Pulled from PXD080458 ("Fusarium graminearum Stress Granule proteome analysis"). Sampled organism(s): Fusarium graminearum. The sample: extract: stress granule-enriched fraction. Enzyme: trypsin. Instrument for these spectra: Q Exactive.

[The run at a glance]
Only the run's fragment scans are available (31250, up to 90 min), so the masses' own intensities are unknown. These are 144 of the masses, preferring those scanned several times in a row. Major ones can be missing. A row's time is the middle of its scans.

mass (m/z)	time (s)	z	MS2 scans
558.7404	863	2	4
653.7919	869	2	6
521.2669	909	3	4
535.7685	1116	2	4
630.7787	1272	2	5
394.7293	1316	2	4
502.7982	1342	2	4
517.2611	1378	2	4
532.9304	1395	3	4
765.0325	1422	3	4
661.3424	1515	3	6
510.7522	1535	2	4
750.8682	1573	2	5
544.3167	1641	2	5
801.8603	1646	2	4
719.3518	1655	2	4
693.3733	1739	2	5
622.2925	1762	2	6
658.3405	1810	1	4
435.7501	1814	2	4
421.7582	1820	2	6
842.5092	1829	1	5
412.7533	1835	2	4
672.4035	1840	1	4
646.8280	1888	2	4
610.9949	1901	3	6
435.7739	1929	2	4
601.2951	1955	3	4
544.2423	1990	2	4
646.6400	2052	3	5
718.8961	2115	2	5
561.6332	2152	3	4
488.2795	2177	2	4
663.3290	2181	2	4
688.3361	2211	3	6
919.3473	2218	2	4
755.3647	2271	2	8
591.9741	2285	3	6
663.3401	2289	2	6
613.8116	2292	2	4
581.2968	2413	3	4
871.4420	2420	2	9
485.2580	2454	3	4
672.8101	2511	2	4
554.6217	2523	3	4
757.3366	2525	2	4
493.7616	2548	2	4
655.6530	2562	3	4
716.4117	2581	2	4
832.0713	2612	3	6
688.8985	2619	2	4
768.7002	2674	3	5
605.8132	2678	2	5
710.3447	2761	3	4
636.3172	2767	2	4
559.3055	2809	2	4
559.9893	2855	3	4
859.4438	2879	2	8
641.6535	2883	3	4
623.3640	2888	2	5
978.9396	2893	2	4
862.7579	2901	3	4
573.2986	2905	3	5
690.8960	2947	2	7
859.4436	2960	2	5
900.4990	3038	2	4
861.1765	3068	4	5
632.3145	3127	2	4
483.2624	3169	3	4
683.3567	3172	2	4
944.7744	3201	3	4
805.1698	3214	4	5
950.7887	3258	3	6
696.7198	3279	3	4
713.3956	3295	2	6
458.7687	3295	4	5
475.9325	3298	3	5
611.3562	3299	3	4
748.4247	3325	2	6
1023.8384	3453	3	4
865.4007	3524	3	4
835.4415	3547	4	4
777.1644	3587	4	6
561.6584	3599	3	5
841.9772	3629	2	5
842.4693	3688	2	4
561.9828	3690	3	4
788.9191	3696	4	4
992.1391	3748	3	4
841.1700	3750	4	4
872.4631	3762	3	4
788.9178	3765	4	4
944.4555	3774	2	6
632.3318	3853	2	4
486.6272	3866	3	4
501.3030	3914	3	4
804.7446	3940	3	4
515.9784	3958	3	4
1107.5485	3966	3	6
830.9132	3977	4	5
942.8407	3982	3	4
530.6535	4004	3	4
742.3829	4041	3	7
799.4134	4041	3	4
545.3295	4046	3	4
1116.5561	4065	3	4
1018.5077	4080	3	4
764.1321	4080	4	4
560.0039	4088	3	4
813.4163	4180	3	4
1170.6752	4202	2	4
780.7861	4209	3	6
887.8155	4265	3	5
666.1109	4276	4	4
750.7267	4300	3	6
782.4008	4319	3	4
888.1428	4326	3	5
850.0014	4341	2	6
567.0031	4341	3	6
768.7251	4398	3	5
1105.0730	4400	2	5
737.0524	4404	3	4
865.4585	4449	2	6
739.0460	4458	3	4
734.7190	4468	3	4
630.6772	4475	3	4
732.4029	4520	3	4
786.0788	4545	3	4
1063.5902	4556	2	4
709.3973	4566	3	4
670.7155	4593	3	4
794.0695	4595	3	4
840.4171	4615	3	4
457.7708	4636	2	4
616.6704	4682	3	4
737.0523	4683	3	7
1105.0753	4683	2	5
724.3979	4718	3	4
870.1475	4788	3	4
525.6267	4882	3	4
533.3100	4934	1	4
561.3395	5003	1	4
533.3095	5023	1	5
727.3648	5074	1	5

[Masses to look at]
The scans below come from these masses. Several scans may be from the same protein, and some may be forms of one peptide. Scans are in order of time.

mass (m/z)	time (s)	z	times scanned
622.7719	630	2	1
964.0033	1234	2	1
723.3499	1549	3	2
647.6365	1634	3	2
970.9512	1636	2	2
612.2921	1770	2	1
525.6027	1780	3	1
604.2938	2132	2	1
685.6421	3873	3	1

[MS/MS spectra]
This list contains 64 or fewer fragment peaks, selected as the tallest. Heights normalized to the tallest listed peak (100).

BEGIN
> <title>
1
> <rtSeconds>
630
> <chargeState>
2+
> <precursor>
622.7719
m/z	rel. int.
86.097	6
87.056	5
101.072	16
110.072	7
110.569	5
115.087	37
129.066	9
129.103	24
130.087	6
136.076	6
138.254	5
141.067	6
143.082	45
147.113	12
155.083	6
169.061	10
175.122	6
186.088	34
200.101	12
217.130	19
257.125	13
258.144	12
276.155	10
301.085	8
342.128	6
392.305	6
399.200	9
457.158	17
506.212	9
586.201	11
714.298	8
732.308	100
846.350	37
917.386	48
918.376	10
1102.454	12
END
Fragment ions: 147.113 = y1; 276.155 = y2; 506.212 = y4; 732.308 = y6; 846.350 = y7; 917.386 = y8; 143.082 = b2; 200.101 = b3; 399.200 = b5; 129.103 = y1-H2O; 130.087 = y1-NH3; 258.144 = y2-H2O; 714.298 = y6-H2O; 115.087 = a2; 129.066 = int(AG); 186.088 = int(GQ); 257.125 = int(AGQ); 342.128 = int(PED); 457.158 = int(PEDD); 586.201 = int(PEDDE); 87.056 = Imm-N; 101.072 = Imm-Q
Match: AAGQANPEDDEK (confidence 99%)
Protein: non-specific serine/threonine protein kinase (FUG_LOCUS55333, A0A2H3G1G2, Gibberella zeae)

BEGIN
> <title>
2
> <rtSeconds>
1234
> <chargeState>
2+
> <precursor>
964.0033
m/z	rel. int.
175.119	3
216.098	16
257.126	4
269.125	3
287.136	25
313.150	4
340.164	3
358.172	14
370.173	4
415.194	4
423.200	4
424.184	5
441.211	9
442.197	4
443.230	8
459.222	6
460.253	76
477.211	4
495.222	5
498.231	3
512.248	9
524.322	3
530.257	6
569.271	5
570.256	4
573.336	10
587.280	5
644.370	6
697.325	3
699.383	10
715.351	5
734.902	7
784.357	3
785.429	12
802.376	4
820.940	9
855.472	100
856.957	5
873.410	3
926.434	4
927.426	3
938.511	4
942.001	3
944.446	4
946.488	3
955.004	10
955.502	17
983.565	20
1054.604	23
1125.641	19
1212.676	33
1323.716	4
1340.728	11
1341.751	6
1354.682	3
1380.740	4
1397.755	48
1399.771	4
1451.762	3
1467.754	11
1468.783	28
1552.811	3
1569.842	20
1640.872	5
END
Fragment ions: 175.119 = y1; 460.253 = y4; 573.336 = y5; 644.370 = y6; 855.472 = y8; 983.565 = y9; 1054.604 = y10; 1125.641 = y11; 1212.676 = y12; 1340.728 = y13; 1397.755 = y14; 699.383 = y14²⁺; 1468.783 = y15; 734.902 = y15²⁺; 1569.842 = y16; 785.429 = y16²⁺; 1640.872 = y17; 820.940 = y17²⁺; 216.098 = b2; 287.136 = b3; 358.172 = b4; 459.222 = b5; 530.257 = b6; 587.280 = b7; 802.376 = b9; 873.410 = b10; 944.446 = b11; 1354.682 = b15; 1467.754 = b16; 443.230 = y4-NH3; 1323.716 = y13-NH3; 1380.740 = y14-NH3; 1451.762 = y15-NH3; 1552.811 = y16-NH3; 269.125 = b3-H2O; 340.164 = b4-H2O; 441.211 = b5-H2O; 442.197 = b5-NH3; 512.248 = b6-H2O; 569.271 = b7-H2O; 570.256 = b7-NH3; 697.325 = b8-H2O; 784.357 = b9-H2O; 926.434 = b11-H2O; 927.426 = b11-NH3; 955.004 = precursor-H2O²⁺; 955.502 = precursor-NH3²⁺; 257.126 = int(NAA)
Match: TNAATAGQSAAKPNAIPSTR (confidence 99%)
Protein: non-specific serine/threonine protein kinase (FUG_LOCUS55333, A0A2H3G1G2, Gibberella zeae)

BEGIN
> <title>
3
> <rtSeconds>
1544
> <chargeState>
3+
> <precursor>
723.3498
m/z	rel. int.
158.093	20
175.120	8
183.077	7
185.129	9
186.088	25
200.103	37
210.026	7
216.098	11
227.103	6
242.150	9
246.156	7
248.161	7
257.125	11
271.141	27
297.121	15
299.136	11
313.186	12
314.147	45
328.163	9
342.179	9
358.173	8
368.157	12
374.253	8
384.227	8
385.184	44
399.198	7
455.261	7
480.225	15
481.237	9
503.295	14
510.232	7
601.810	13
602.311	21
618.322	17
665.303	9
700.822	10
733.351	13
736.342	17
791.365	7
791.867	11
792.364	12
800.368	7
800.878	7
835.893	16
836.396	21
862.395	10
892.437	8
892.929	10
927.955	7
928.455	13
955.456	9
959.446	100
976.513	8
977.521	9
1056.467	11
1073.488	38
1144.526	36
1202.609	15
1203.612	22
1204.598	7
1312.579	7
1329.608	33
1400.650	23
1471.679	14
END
Fragment ions: 175.120 = y1; 246.156 = y2; 374.253 = y3; 503.295 = y4; 618.322 = y5; 733.351 = y6; 862.395 = y7; 959.446 = y8; 480.225 = y8²⁺; 1073.488 = y9; 1144.526 = y10; 1329.608 = y12; 665.303 = y12²⁺; 1400.650 = y13; 700.822 = y13²⁺; 1471.679 = y14; 736.342 = y14²⁺; 800.368 = y15²⁺; 835.893 = y16²⁺; 892.437 = y17²⁺; 927.955 = y18²⁺; 186.088 = b2; 314.147 = b3; 385.184 = b4; 358.173 = y6-H2O²⁺; 1056.467 = y9-NH3; 1312.579 = y12-NH3; 791.365 = y15-H2O²⁺; 791.867 = y15-NH3²⁺; 297.121 = b3-NH3; 368.157 = b4-NH3; 481.237 = b5-NH3; 158.093 = a2; 185.129 = int(AI); 200.103 = int(AQ); 227.103 = int(PE); 257.125 = int(AGQ); 271.141 = int(AQA); 313.186 = int(QAI); 328.163 = int(QAAG); 342.179 = int(AQAA); 384.227 = int(AQAI); 792.364 = y15-NH3²⁺ 13C; 836.396 = y16²⁺ 13C; 928.455 = y18²⁺ 13C
Match: NAQAIAQAAGQANPEDDEKAR (confidence 99%)
Protein: non-specific serine/threonine protein kinase (FUG_LOCUS55333, A0A2H3G1G2, Gibberella zeae)

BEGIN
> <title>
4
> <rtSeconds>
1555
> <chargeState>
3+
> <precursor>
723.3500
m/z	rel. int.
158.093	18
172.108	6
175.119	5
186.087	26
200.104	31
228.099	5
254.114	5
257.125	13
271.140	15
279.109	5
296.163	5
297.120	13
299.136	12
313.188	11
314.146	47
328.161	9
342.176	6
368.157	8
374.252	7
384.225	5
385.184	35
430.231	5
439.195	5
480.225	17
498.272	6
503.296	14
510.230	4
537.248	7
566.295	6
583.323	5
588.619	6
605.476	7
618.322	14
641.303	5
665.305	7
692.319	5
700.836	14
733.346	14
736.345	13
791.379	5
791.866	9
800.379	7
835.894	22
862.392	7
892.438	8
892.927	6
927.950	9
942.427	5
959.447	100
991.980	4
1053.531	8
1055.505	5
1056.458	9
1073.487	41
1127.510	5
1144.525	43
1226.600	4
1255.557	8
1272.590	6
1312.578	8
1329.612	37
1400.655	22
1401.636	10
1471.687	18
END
The same precursor as scan 3 and at about the same time. Recurring here: scan 3's y13, y13²⁺, y14, y14²⁺, y15²⁺, y16²⁺, y17²⁺ and y18²⁺.
Fragment ions: 175.119 = y1; 374.252 = y3; 503.296 = y4; 618.322 = y5; 733.346 = y6; 862.392 = y7; 959.447 = y8; 480.225 = y8²⁺; 1073.487 = y9; 537.248 = y9²⁺; 1144.525 = y10; 1272.590 = y11; 1329.612 = y12; 665.305 = y12²⁺; 1400.655 = y13; 700.836 = y13²⁺; 1471.687 = y14; 736.345 = y14²⁺; 800.379 = y15²⁺; 835.894 = y16²⁺; 892.438 = y17²⁺; 927.950 = y18²⁺; 991.980 = y19²⁺; 186.087 = b2; 314.146 = b3; 385.184 = b4; 498.272 = b5; 942.427 = y8-NH3; 1056.458 = y9-NH3; 1127.510 = y10-NH3; 1255.557 = y11-NH3; 1312.578 = y12-NH3; 692.319 = y13-NH3²⁺; 791.379 = y15-H2O²⁺; 791.866 = y15-NH3²⁺; 297.120 = b3-NH3; 368.157 = b4-NH3; 158.093 = a2; 172.108 = int(AQ-CO); 200.104 = int(AQ); 257.125 = int(AGQ); 271.140 = int(AQA); 313.188 = int(QAI); 328.161 = int(QAAG); 342.176 = int(AQAA); 384.225 = int(AQAI)
Match: NAQAIAQAAGQANPEDDEKAR (confidence 99%)
Protein: non-specific serine/threonine protein kinase (FUG_LOCUS55333, A0A2H3G1G2, Gibberella zeae)

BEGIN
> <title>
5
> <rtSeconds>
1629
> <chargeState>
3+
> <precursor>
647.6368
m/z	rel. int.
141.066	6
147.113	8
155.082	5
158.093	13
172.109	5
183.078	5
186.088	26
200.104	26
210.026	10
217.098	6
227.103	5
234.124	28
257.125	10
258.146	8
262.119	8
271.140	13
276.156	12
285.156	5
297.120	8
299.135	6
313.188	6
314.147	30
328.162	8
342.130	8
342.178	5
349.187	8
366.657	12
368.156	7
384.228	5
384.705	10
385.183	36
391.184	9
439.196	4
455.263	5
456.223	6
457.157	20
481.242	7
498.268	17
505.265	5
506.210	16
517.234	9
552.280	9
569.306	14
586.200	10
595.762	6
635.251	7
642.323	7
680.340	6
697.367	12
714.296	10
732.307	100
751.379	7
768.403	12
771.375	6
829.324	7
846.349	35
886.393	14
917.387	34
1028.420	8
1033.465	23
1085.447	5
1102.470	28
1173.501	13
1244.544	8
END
Against scan 3, the neutral mass is about 227.14 Da lighter. The peaks in common include that scan's b2, b3 and b4. Shifted by that mass: scan 3's y3 to 147.113 (y1 here), y4 to 276.156 (y2 here), y5 to 391.184 (y3 here), y6 to 506.210 (y4 here), y7 to 635.251 (y5 here).
Fragment ions: 147.113 = y1; 276.156 = y2; 391.184 = y3; 506.210 = y4; 635.251 = y5; 732.307 = y6; 366.657 = y6²⁺; 846.349 = y7; 917.387 = y8; 1102.470 = y10; 1173.501 = y11; 1244.544 = y12; 186.088 = b2; 314.147 = b3; 385.183 = b4; 498.268 = b5; 569.306 = b6; 697.367 = b7; 768.403 = b8; 258.146 = y2-H2O; 714.296 = y6-H2O; 829.324 = y7-NH3; 1028.420 = y9-NH3; 1085.447 = y10-NH3; 297.120 = b3-NH3; 368.156 = b4-NH3; 481.242 = b5-NH3; 552.280 = b6-NH3; 680.340 = b7-NH3; 751.379 = b8-NH3; 158.093 = a2; 172.109 = int(AQ-CO); 200.104 = int(AQ); 227.103 = int(PE); 257.125 = int(AGQ); 271.140 = int(AQA); 313.188 = int(QAI); 328.162 = int(QAAG); 342.130 = int(PED); 342.178 = int(AQAA); 384.228 = int(AQAI); 457.157 = int(PEDD); 586.200 = int(PEDDE)
Match: NAQAIAQAAGQANPEDDEK (confidence 99%)
Protein: non-specific serine/threonine protein kinase (FUG_LOCUS55333, A0A2H3G1G2, Gibberella zeae)

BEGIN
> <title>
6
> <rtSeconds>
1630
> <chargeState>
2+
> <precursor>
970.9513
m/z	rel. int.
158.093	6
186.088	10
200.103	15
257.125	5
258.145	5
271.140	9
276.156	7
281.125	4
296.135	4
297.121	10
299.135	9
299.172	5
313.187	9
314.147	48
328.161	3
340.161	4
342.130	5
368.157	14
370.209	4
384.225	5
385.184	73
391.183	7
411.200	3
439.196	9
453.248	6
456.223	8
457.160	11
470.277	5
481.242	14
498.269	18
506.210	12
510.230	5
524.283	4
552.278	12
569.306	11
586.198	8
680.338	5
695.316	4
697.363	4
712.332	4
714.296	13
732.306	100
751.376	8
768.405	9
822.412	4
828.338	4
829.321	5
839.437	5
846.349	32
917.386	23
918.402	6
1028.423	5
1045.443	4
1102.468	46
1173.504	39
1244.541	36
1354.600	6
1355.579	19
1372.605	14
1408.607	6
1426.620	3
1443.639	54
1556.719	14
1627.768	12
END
The same neutral mass as scan 5, in a different charge state and at about the same time. The peaks in common include scan 5's y3, y4, y6, y7, y8, y10, y11 and y12.
Fragment ions: 276.156 = y2; 391.183 = y3; 506.210 = y4; 732.306 = y6; 846.349 = y7; 917.386 = y8; 1045.443 = y9; 1102.468 = y10; 1173.504 = y11; 1244.541 = y12; 1372.605 = y13; 1443.639 = y14; 1556.719 = y15; 1627.768 = y16; 186.088 = b2; 314.147 = b3; 385.184 = b4; 498.269 = b5; 569.306 = b6; 697.363 = b7; 768.405 = b8; 839.437 = b9; 258.145 = y2-H2O; 714.296 = y6-H2O; 828.338 = y7-H2O; 829.321 = y7-NH3; 1028.423 = y9-NH3; 1354.600 = y13-H2O; 1355.579 = y13-NH3; 1426.620 = y14-NH3; 296.135 = b3-H2O; 297.121 = b3-NH3; 368.157 = b4-NH3; 481.242 = b5-NH3; 552.278 = b6-NH3; 680.338 = b7-NH3; 751.376 = b8-NH3; 822.412 = b9-NH3; 158.093 = a2; 200.103 = int(AQ); 257.125 = int(AGQ); 271.140 = int(AQA); 313.187 = int(QAI); 328.161 = int(QAAG); 342.130 = int(PED); 384.225 = int(AQAI); 411.200 = int(QANP); 457.160 = int(PEDD); 586.198 = int(PEDDE)
Match: NAQAIAQAAGQANPEDDEK (confidence 99%)
Protein: non-specific serine/threonine protein kinase (FUG_LOCUS55333, A0A2H3G1G2, Gibberella zeae)

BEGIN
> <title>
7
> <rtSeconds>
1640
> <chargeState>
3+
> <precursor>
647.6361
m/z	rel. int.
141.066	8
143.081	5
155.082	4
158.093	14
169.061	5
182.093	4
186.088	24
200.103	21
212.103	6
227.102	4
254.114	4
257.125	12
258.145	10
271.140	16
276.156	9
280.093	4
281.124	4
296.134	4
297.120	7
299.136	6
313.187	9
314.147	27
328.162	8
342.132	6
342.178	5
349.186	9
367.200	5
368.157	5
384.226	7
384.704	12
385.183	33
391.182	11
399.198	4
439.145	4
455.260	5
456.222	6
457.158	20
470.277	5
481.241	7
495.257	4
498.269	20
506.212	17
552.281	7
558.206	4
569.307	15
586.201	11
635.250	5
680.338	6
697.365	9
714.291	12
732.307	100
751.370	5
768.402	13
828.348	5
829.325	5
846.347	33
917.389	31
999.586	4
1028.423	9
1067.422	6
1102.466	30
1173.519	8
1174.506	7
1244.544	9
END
The same neutral mass as scan 6, in a different charge state and at about the same time. Recurring here: that scan's y2, y3, y4, y6, y7, y8, y10 and y12.
Fragment ions: 276.156 = y2; 391.182 = y3; 506.212 = y4; 635.250 = y5; 732.307 = y6; 846.347 = y7; 917.389 = y8; 1102.466 = y10; 1244.544 = y12; 186.088 = b2; 314.147 = b3; 385.183 = b4; 498.269 = b5; 569.307 = b6; 697.365 = b7; 768.402 = b8; 258.145 = y2-H2O; 714.291 = y6-H2O; 829.325 = y7-NH3; 1028.423 = y9-NH3; 169.061 = b2-NH3; 296.134 = b3-H2O; 297.120 = b3-NH3; 368.157 = b4-NH3; 481.241 = b5-NH3; 552.281 = b6-NH3; 680.338 = b7-NH3; 751.370 = b8-NH3; 158.093 = a2; 470.277 = a5; 143.081 = int(AA); 200.103 = int(AQ); 212.103 = int(NP); 227.102 = int(PE); 257.125 = int(AGQ); 271.140 = int(AQA); 313.187 = int(QAI); 328.162 = int(QAAG); 342.132 = int(PED); 342.178 = int(AQAA); 384.226 = int(AQAI); 457.158 = int(PEDD); 586.201 = int(PEDDE)
Match: NAQAIAQAAGQANPEDDEK (confidence 99%)
Protein: non-specific serine/threonine protein kinase (FUG_LOCUS55333, A0A2H3G1G2, Gibberella zeae)

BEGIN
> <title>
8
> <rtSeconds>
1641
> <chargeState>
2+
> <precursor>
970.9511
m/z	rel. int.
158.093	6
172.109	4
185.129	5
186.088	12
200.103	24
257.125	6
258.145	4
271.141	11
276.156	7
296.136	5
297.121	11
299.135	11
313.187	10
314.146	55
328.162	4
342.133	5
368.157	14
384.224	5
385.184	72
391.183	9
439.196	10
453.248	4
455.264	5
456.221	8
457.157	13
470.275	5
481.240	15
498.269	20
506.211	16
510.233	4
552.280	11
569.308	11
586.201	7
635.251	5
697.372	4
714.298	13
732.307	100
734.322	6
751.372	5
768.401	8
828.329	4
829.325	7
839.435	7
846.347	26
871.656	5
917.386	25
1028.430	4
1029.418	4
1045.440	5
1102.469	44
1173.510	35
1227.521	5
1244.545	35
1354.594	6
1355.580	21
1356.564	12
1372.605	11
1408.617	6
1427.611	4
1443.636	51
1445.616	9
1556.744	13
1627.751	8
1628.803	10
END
Same precursor as scan 6 and at about the same time. Recurring here: scan 6's y8, y9, y10, y11, y12, y13, y14 and y16.
Fragment ions: 276.156 = y2; 391.183 = y3; 506.211 = y4; 635.251 = y5; 732.307 = y6; 846.347 = y7; 917.386 = y8; 1045.440 = y9; 1102.469 = y10; 1173.510 = y11; 1244.545 = y12; 1372.605 = y13; 1443.636 = y14; 1627.751 = y16; 186.088 = b2; 314.146 = b3; 385.184 = b4; 498.269 = b5; 569.308 = b6; 768.401 = b8; 839.435 = b9; 258.145 = y2-H2O; 714.298 = y6-H2O; 829.325 = y7-NH3; 1227.521 = y12-NH3; 1354.594 = y13-H2O; 1355.580 = y13-NH3; 296.136 = b3-H2O; 297.121 = b3-NH3; 368.157 = b4-NH3; 481.240 = b5-NH3; 552.280 = b6-NH3; 751.372 = b8-NH3; 158.093 = a2; 470.275 = a5; 172.109 = int(AQ-CO); 185.129 = int(AI); 200.103 = int(AQ); 257.125 = int(AGQ); 271.141 = int(AQA); 313.187 = int(QAI); 328.162 = int(QAAG); 342.133 = int(PED); 384.224 = int(AQAI); 457.157 = int(PEDD); 586.201 = int(PEDDE)
Match: NAQAIAQAAGQANPEDDEK (confidence 99%)
Protein: non-specific serine/threonine protein kinase (FUG_LOCUS55333, A0A2H3G1G2, Gibberella zeae)

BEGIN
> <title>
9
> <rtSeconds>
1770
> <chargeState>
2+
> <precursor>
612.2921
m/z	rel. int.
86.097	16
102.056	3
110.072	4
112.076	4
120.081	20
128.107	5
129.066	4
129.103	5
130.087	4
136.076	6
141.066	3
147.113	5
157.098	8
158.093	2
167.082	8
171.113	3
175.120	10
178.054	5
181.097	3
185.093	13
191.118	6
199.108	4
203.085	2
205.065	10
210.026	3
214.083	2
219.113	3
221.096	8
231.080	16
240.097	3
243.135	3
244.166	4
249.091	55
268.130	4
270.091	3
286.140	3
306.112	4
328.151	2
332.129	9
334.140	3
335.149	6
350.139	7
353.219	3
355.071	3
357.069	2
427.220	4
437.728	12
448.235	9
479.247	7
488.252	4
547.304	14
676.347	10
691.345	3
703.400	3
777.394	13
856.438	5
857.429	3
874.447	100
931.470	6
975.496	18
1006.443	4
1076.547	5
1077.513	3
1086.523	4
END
Fragment ions: 175.120 = y1; 335.149 = y2; 448.235 = y3; 547.304 = y4; 676.347 = y5; 777.394 = y6; 874.447 = y7; 437.728 = y7²⁺; 975.496 = y8; 488.252 = y8²⁺; 1076.547 = y9; 249.091 = b2; 350.139 = b3; 158.093 = y1-NH3; 856.438 = y7-H2O; 857.429 = y7-NH3; 479.247 = y8-H2O²⁺; 185.093 = b2-CH4SO; 231.080 = b2-H2O; 286.140 = b3-CH4SO; 332.129 = b3-H2O; 221.096 = a2; 171.113 = int(TP-CO); 181.097 = int(TP-H2O); 199.108 = int(TP); 328.151 = int(PTE); 427.220 = int(PTEV); 86.097 = Imm-L/I; 102.056 = Imm-E
Match: M(+15.99)TTPTEVLC(+57.02)R (confidence 99%)
Protein: non-specific serine/threonine protein kinase (FUG_LOCUS55333, A0A2H3G1G2, Gibberella zeae)

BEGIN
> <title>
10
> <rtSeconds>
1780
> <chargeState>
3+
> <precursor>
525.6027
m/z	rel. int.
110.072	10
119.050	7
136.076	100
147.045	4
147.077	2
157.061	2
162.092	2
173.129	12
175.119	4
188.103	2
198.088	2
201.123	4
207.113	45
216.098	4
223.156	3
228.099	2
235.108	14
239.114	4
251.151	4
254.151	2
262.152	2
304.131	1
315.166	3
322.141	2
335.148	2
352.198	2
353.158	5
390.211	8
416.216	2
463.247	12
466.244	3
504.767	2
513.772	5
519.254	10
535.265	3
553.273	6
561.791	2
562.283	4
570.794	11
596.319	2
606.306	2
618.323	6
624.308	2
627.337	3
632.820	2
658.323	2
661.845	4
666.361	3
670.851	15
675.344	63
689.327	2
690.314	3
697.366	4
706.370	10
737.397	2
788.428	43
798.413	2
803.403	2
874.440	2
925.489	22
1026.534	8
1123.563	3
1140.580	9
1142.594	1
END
Fragment ions: 175.119 = y1; 262.152 = y2; 390.211 = y3; 519.254 = y4; 618.323 = y5; 675.344 = y6; 788.428 = y7; 925.489 = y8; 463.247 = y8²⁺; 1026.534 = y9; 513.772 = y9²⁺; 1140.580 = y10; 570.794 = y10²⁺; 627.337 = y11²⁺; 670.851 = y12²⁺; 706.370 = y13²⁺; 235.108 = b2; 322.141 = b3; 658.323 = y6-NH3; 504.767 = y9-H2O²⁺; 1123.563 = y10-NH3; 561.791 = y10-H2O²⁺; 562.283 = y10-NH3²⁺; 661.845 = y12-H2O²⁺; 697.366 = y13-H2O²⁺; 304.131 = b3-H2O; 207.113 = a2; 173.129 = int(SI-CO); 188.103 = int(NT-CO); 198.088 = int(NT-H2O); 201.123 = int(SI); 216.098 = int(NT); 223.156 = int(HL-CO); 239.114 = int(TH); 251.151 = int(HL); 315.166 = int(SIN); 335.148 = int(NTH-H2O); 352.198 = int(THL); 353.158 = int(NTH); 416.216 = int(SINT); 466.244 = int(INTH); 110.072 = Imm-H; 136.076 = Imm-Y
Match: YASINTHLGVEQSR (confidence 99%)
Protein: non-specific serine/threonine protein kinase (FUG_LOCUS55333, A0A2H3G1G2, Gibberella zeae)

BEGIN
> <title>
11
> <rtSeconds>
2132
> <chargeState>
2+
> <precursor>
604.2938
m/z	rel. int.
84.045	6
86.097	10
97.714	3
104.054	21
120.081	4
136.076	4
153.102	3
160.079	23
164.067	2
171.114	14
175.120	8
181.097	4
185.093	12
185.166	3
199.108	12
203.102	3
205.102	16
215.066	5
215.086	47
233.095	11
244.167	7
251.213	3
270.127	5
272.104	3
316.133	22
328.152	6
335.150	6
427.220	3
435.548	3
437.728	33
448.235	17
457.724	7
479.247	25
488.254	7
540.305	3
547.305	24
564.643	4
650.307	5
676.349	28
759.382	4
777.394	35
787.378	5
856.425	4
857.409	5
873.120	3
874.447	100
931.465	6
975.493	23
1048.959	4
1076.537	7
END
Against scan 9, the neutral mass is about 16.00 Da lighter. Recurring here: scan 9's y4, y5, y6, y7, y7²⁺, y8, y8²⁺ and y9. Moved by the same mass: that scan's b2 to 233.095.
Fragment ions: 175.120 = y1; 335.150 = y2; 448.235 = y3; 547.305 = y4; 676.349 = y5; 777.394 = y6; 874.447 = y7; 437.728 = y7²⁺; 975.493 = y8; 488.254 = y8²⁺; 1076.537 = y9; 233.095 = b2; 759.382 = y6-H2O; 479.247 = y8-H2O²⁺; 215.086 = b2-H2O; 316.133 = b3-H2O; 205.102 = a2; 171.114 = int(TP-CO); 181.097 = int(TP-H2O); 185.093 = int(TT-H2O); 199.108 = int(TP); 203.102 = int(TT); 328.152 = int(PTE); 427.220 = int(PTEV); 540.305 = int(PTEVL); 84.045 = Imm-E-H2O; 86.097 = Imm-L/I; 104.054 = Imm-M
Match: MTTPTEVLC(+57.02)R (confidence 99%)
Protein: non-specific serine/threonine protein kinase (FUG_LOCUS55333, A0A2H3G1G2, Gibberella zeae)

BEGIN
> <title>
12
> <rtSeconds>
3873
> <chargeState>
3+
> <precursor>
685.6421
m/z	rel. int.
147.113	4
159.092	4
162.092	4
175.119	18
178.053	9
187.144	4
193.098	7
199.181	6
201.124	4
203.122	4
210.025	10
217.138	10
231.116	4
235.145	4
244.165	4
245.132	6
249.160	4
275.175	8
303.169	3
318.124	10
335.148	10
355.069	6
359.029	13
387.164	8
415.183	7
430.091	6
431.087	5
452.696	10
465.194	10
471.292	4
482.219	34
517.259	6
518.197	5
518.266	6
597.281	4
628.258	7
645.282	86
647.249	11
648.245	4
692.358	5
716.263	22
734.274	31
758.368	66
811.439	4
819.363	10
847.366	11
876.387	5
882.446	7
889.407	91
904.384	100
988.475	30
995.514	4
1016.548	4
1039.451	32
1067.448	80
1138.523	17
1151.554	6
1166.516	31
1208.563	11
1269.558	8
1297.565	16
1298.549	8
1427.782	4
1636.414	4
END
Fragment ions: 175.119 = y1; 335.148 = y2; 482.219 = y3; 645.282 = y4; 758.368 = y5; 889.407 = y6; 988.475 = y7; 1151.554 = y8; 1208.563 = y9; 387.164 = b3; 518.197 = b4; 647.249 = b5; 734.274 = b6; 847.366 = b7; 904.384 = b8; 452.696 = b8²⁺; 1067.448 = b9; 1166.516 = b10; 1297.565 = b11; 318.124 = y2-NH3; 465.194 = y3-NH3; 628.258 = y4-NH3; 716.263 = b6-H2O; 415.183 = b7-H2O²⁺; 819.363 = a7; 876.387 = a8; 1039.451 = a9; 1138.523 = a10; 1269.558 = a11; 201.124 = int(SL); 203.122 = int(VM-CO); 217.138 = int(ML-CO); 231.116 = int(VM); 245.132 = int(ML)
Match: RDDMESLGYVMLYFC(+57.02)R (confidence 99%)
Protein: non-specific serine/threonine protein kinase (FUG_LOCUS55333, A0A2H3G1G2, Gibberella zeae)

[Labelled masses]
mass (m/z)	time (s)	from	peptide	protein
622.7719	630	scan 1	AAGQANPEDDEK	non-specific serine/threonine protein kinase (A0A2H3G1G2)
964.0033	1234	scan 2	TNAATAGQSAAKPNAIPSTR	non-specific serine/threonine protein kinase (A0A2H3G1G2)
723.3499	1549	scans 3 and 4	NAQAIAQAAGQANPEDDEKAR	non-specific serine/threonine protein kinase (A0A2H3G1G2)
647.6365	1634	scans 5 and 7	NAQAIAQAAGQANPEDDEK	non-specific serine/threonine protein kinase (A0A2H3G1G2)
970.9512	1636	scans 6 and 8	NAQAIAQAAGQANPEDDEK	non-specific serine/threonine protein kinase (A0A2H3G1G2)
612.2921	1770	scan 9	M(+15.99)TTPTEVLC(+57.02)R	non-specific serine/threonine protein kinase (A0A2H3G1G2)
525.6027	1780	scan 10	YASINTHLGVEQSR	non-specific serine/threonine protein kinase (A0A2H3G1G2)
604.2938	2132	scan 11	MTTPTEVLC(+57.02)R	non-specific serine/threonine protein kinase (A0A2H3G1G2)
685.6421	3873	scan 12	RDDMESLGYVMLYFC(+57.02)R	non-specific serine/threonine protein kinase (A0A2H3G1G2)

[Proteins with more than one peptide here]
- Scans 1, 2, 3, 4, 5, 6, 7, 8, 9, 10, 11 and 12: 7 peptides of non-specific serine/threonine protein kinase (FUG_LOCUS55333, A0A2H3G1G2, Gibberella zeae). These scans cover residues 182-211, 236-245, 301-321 and 325-344 of its 371 residues.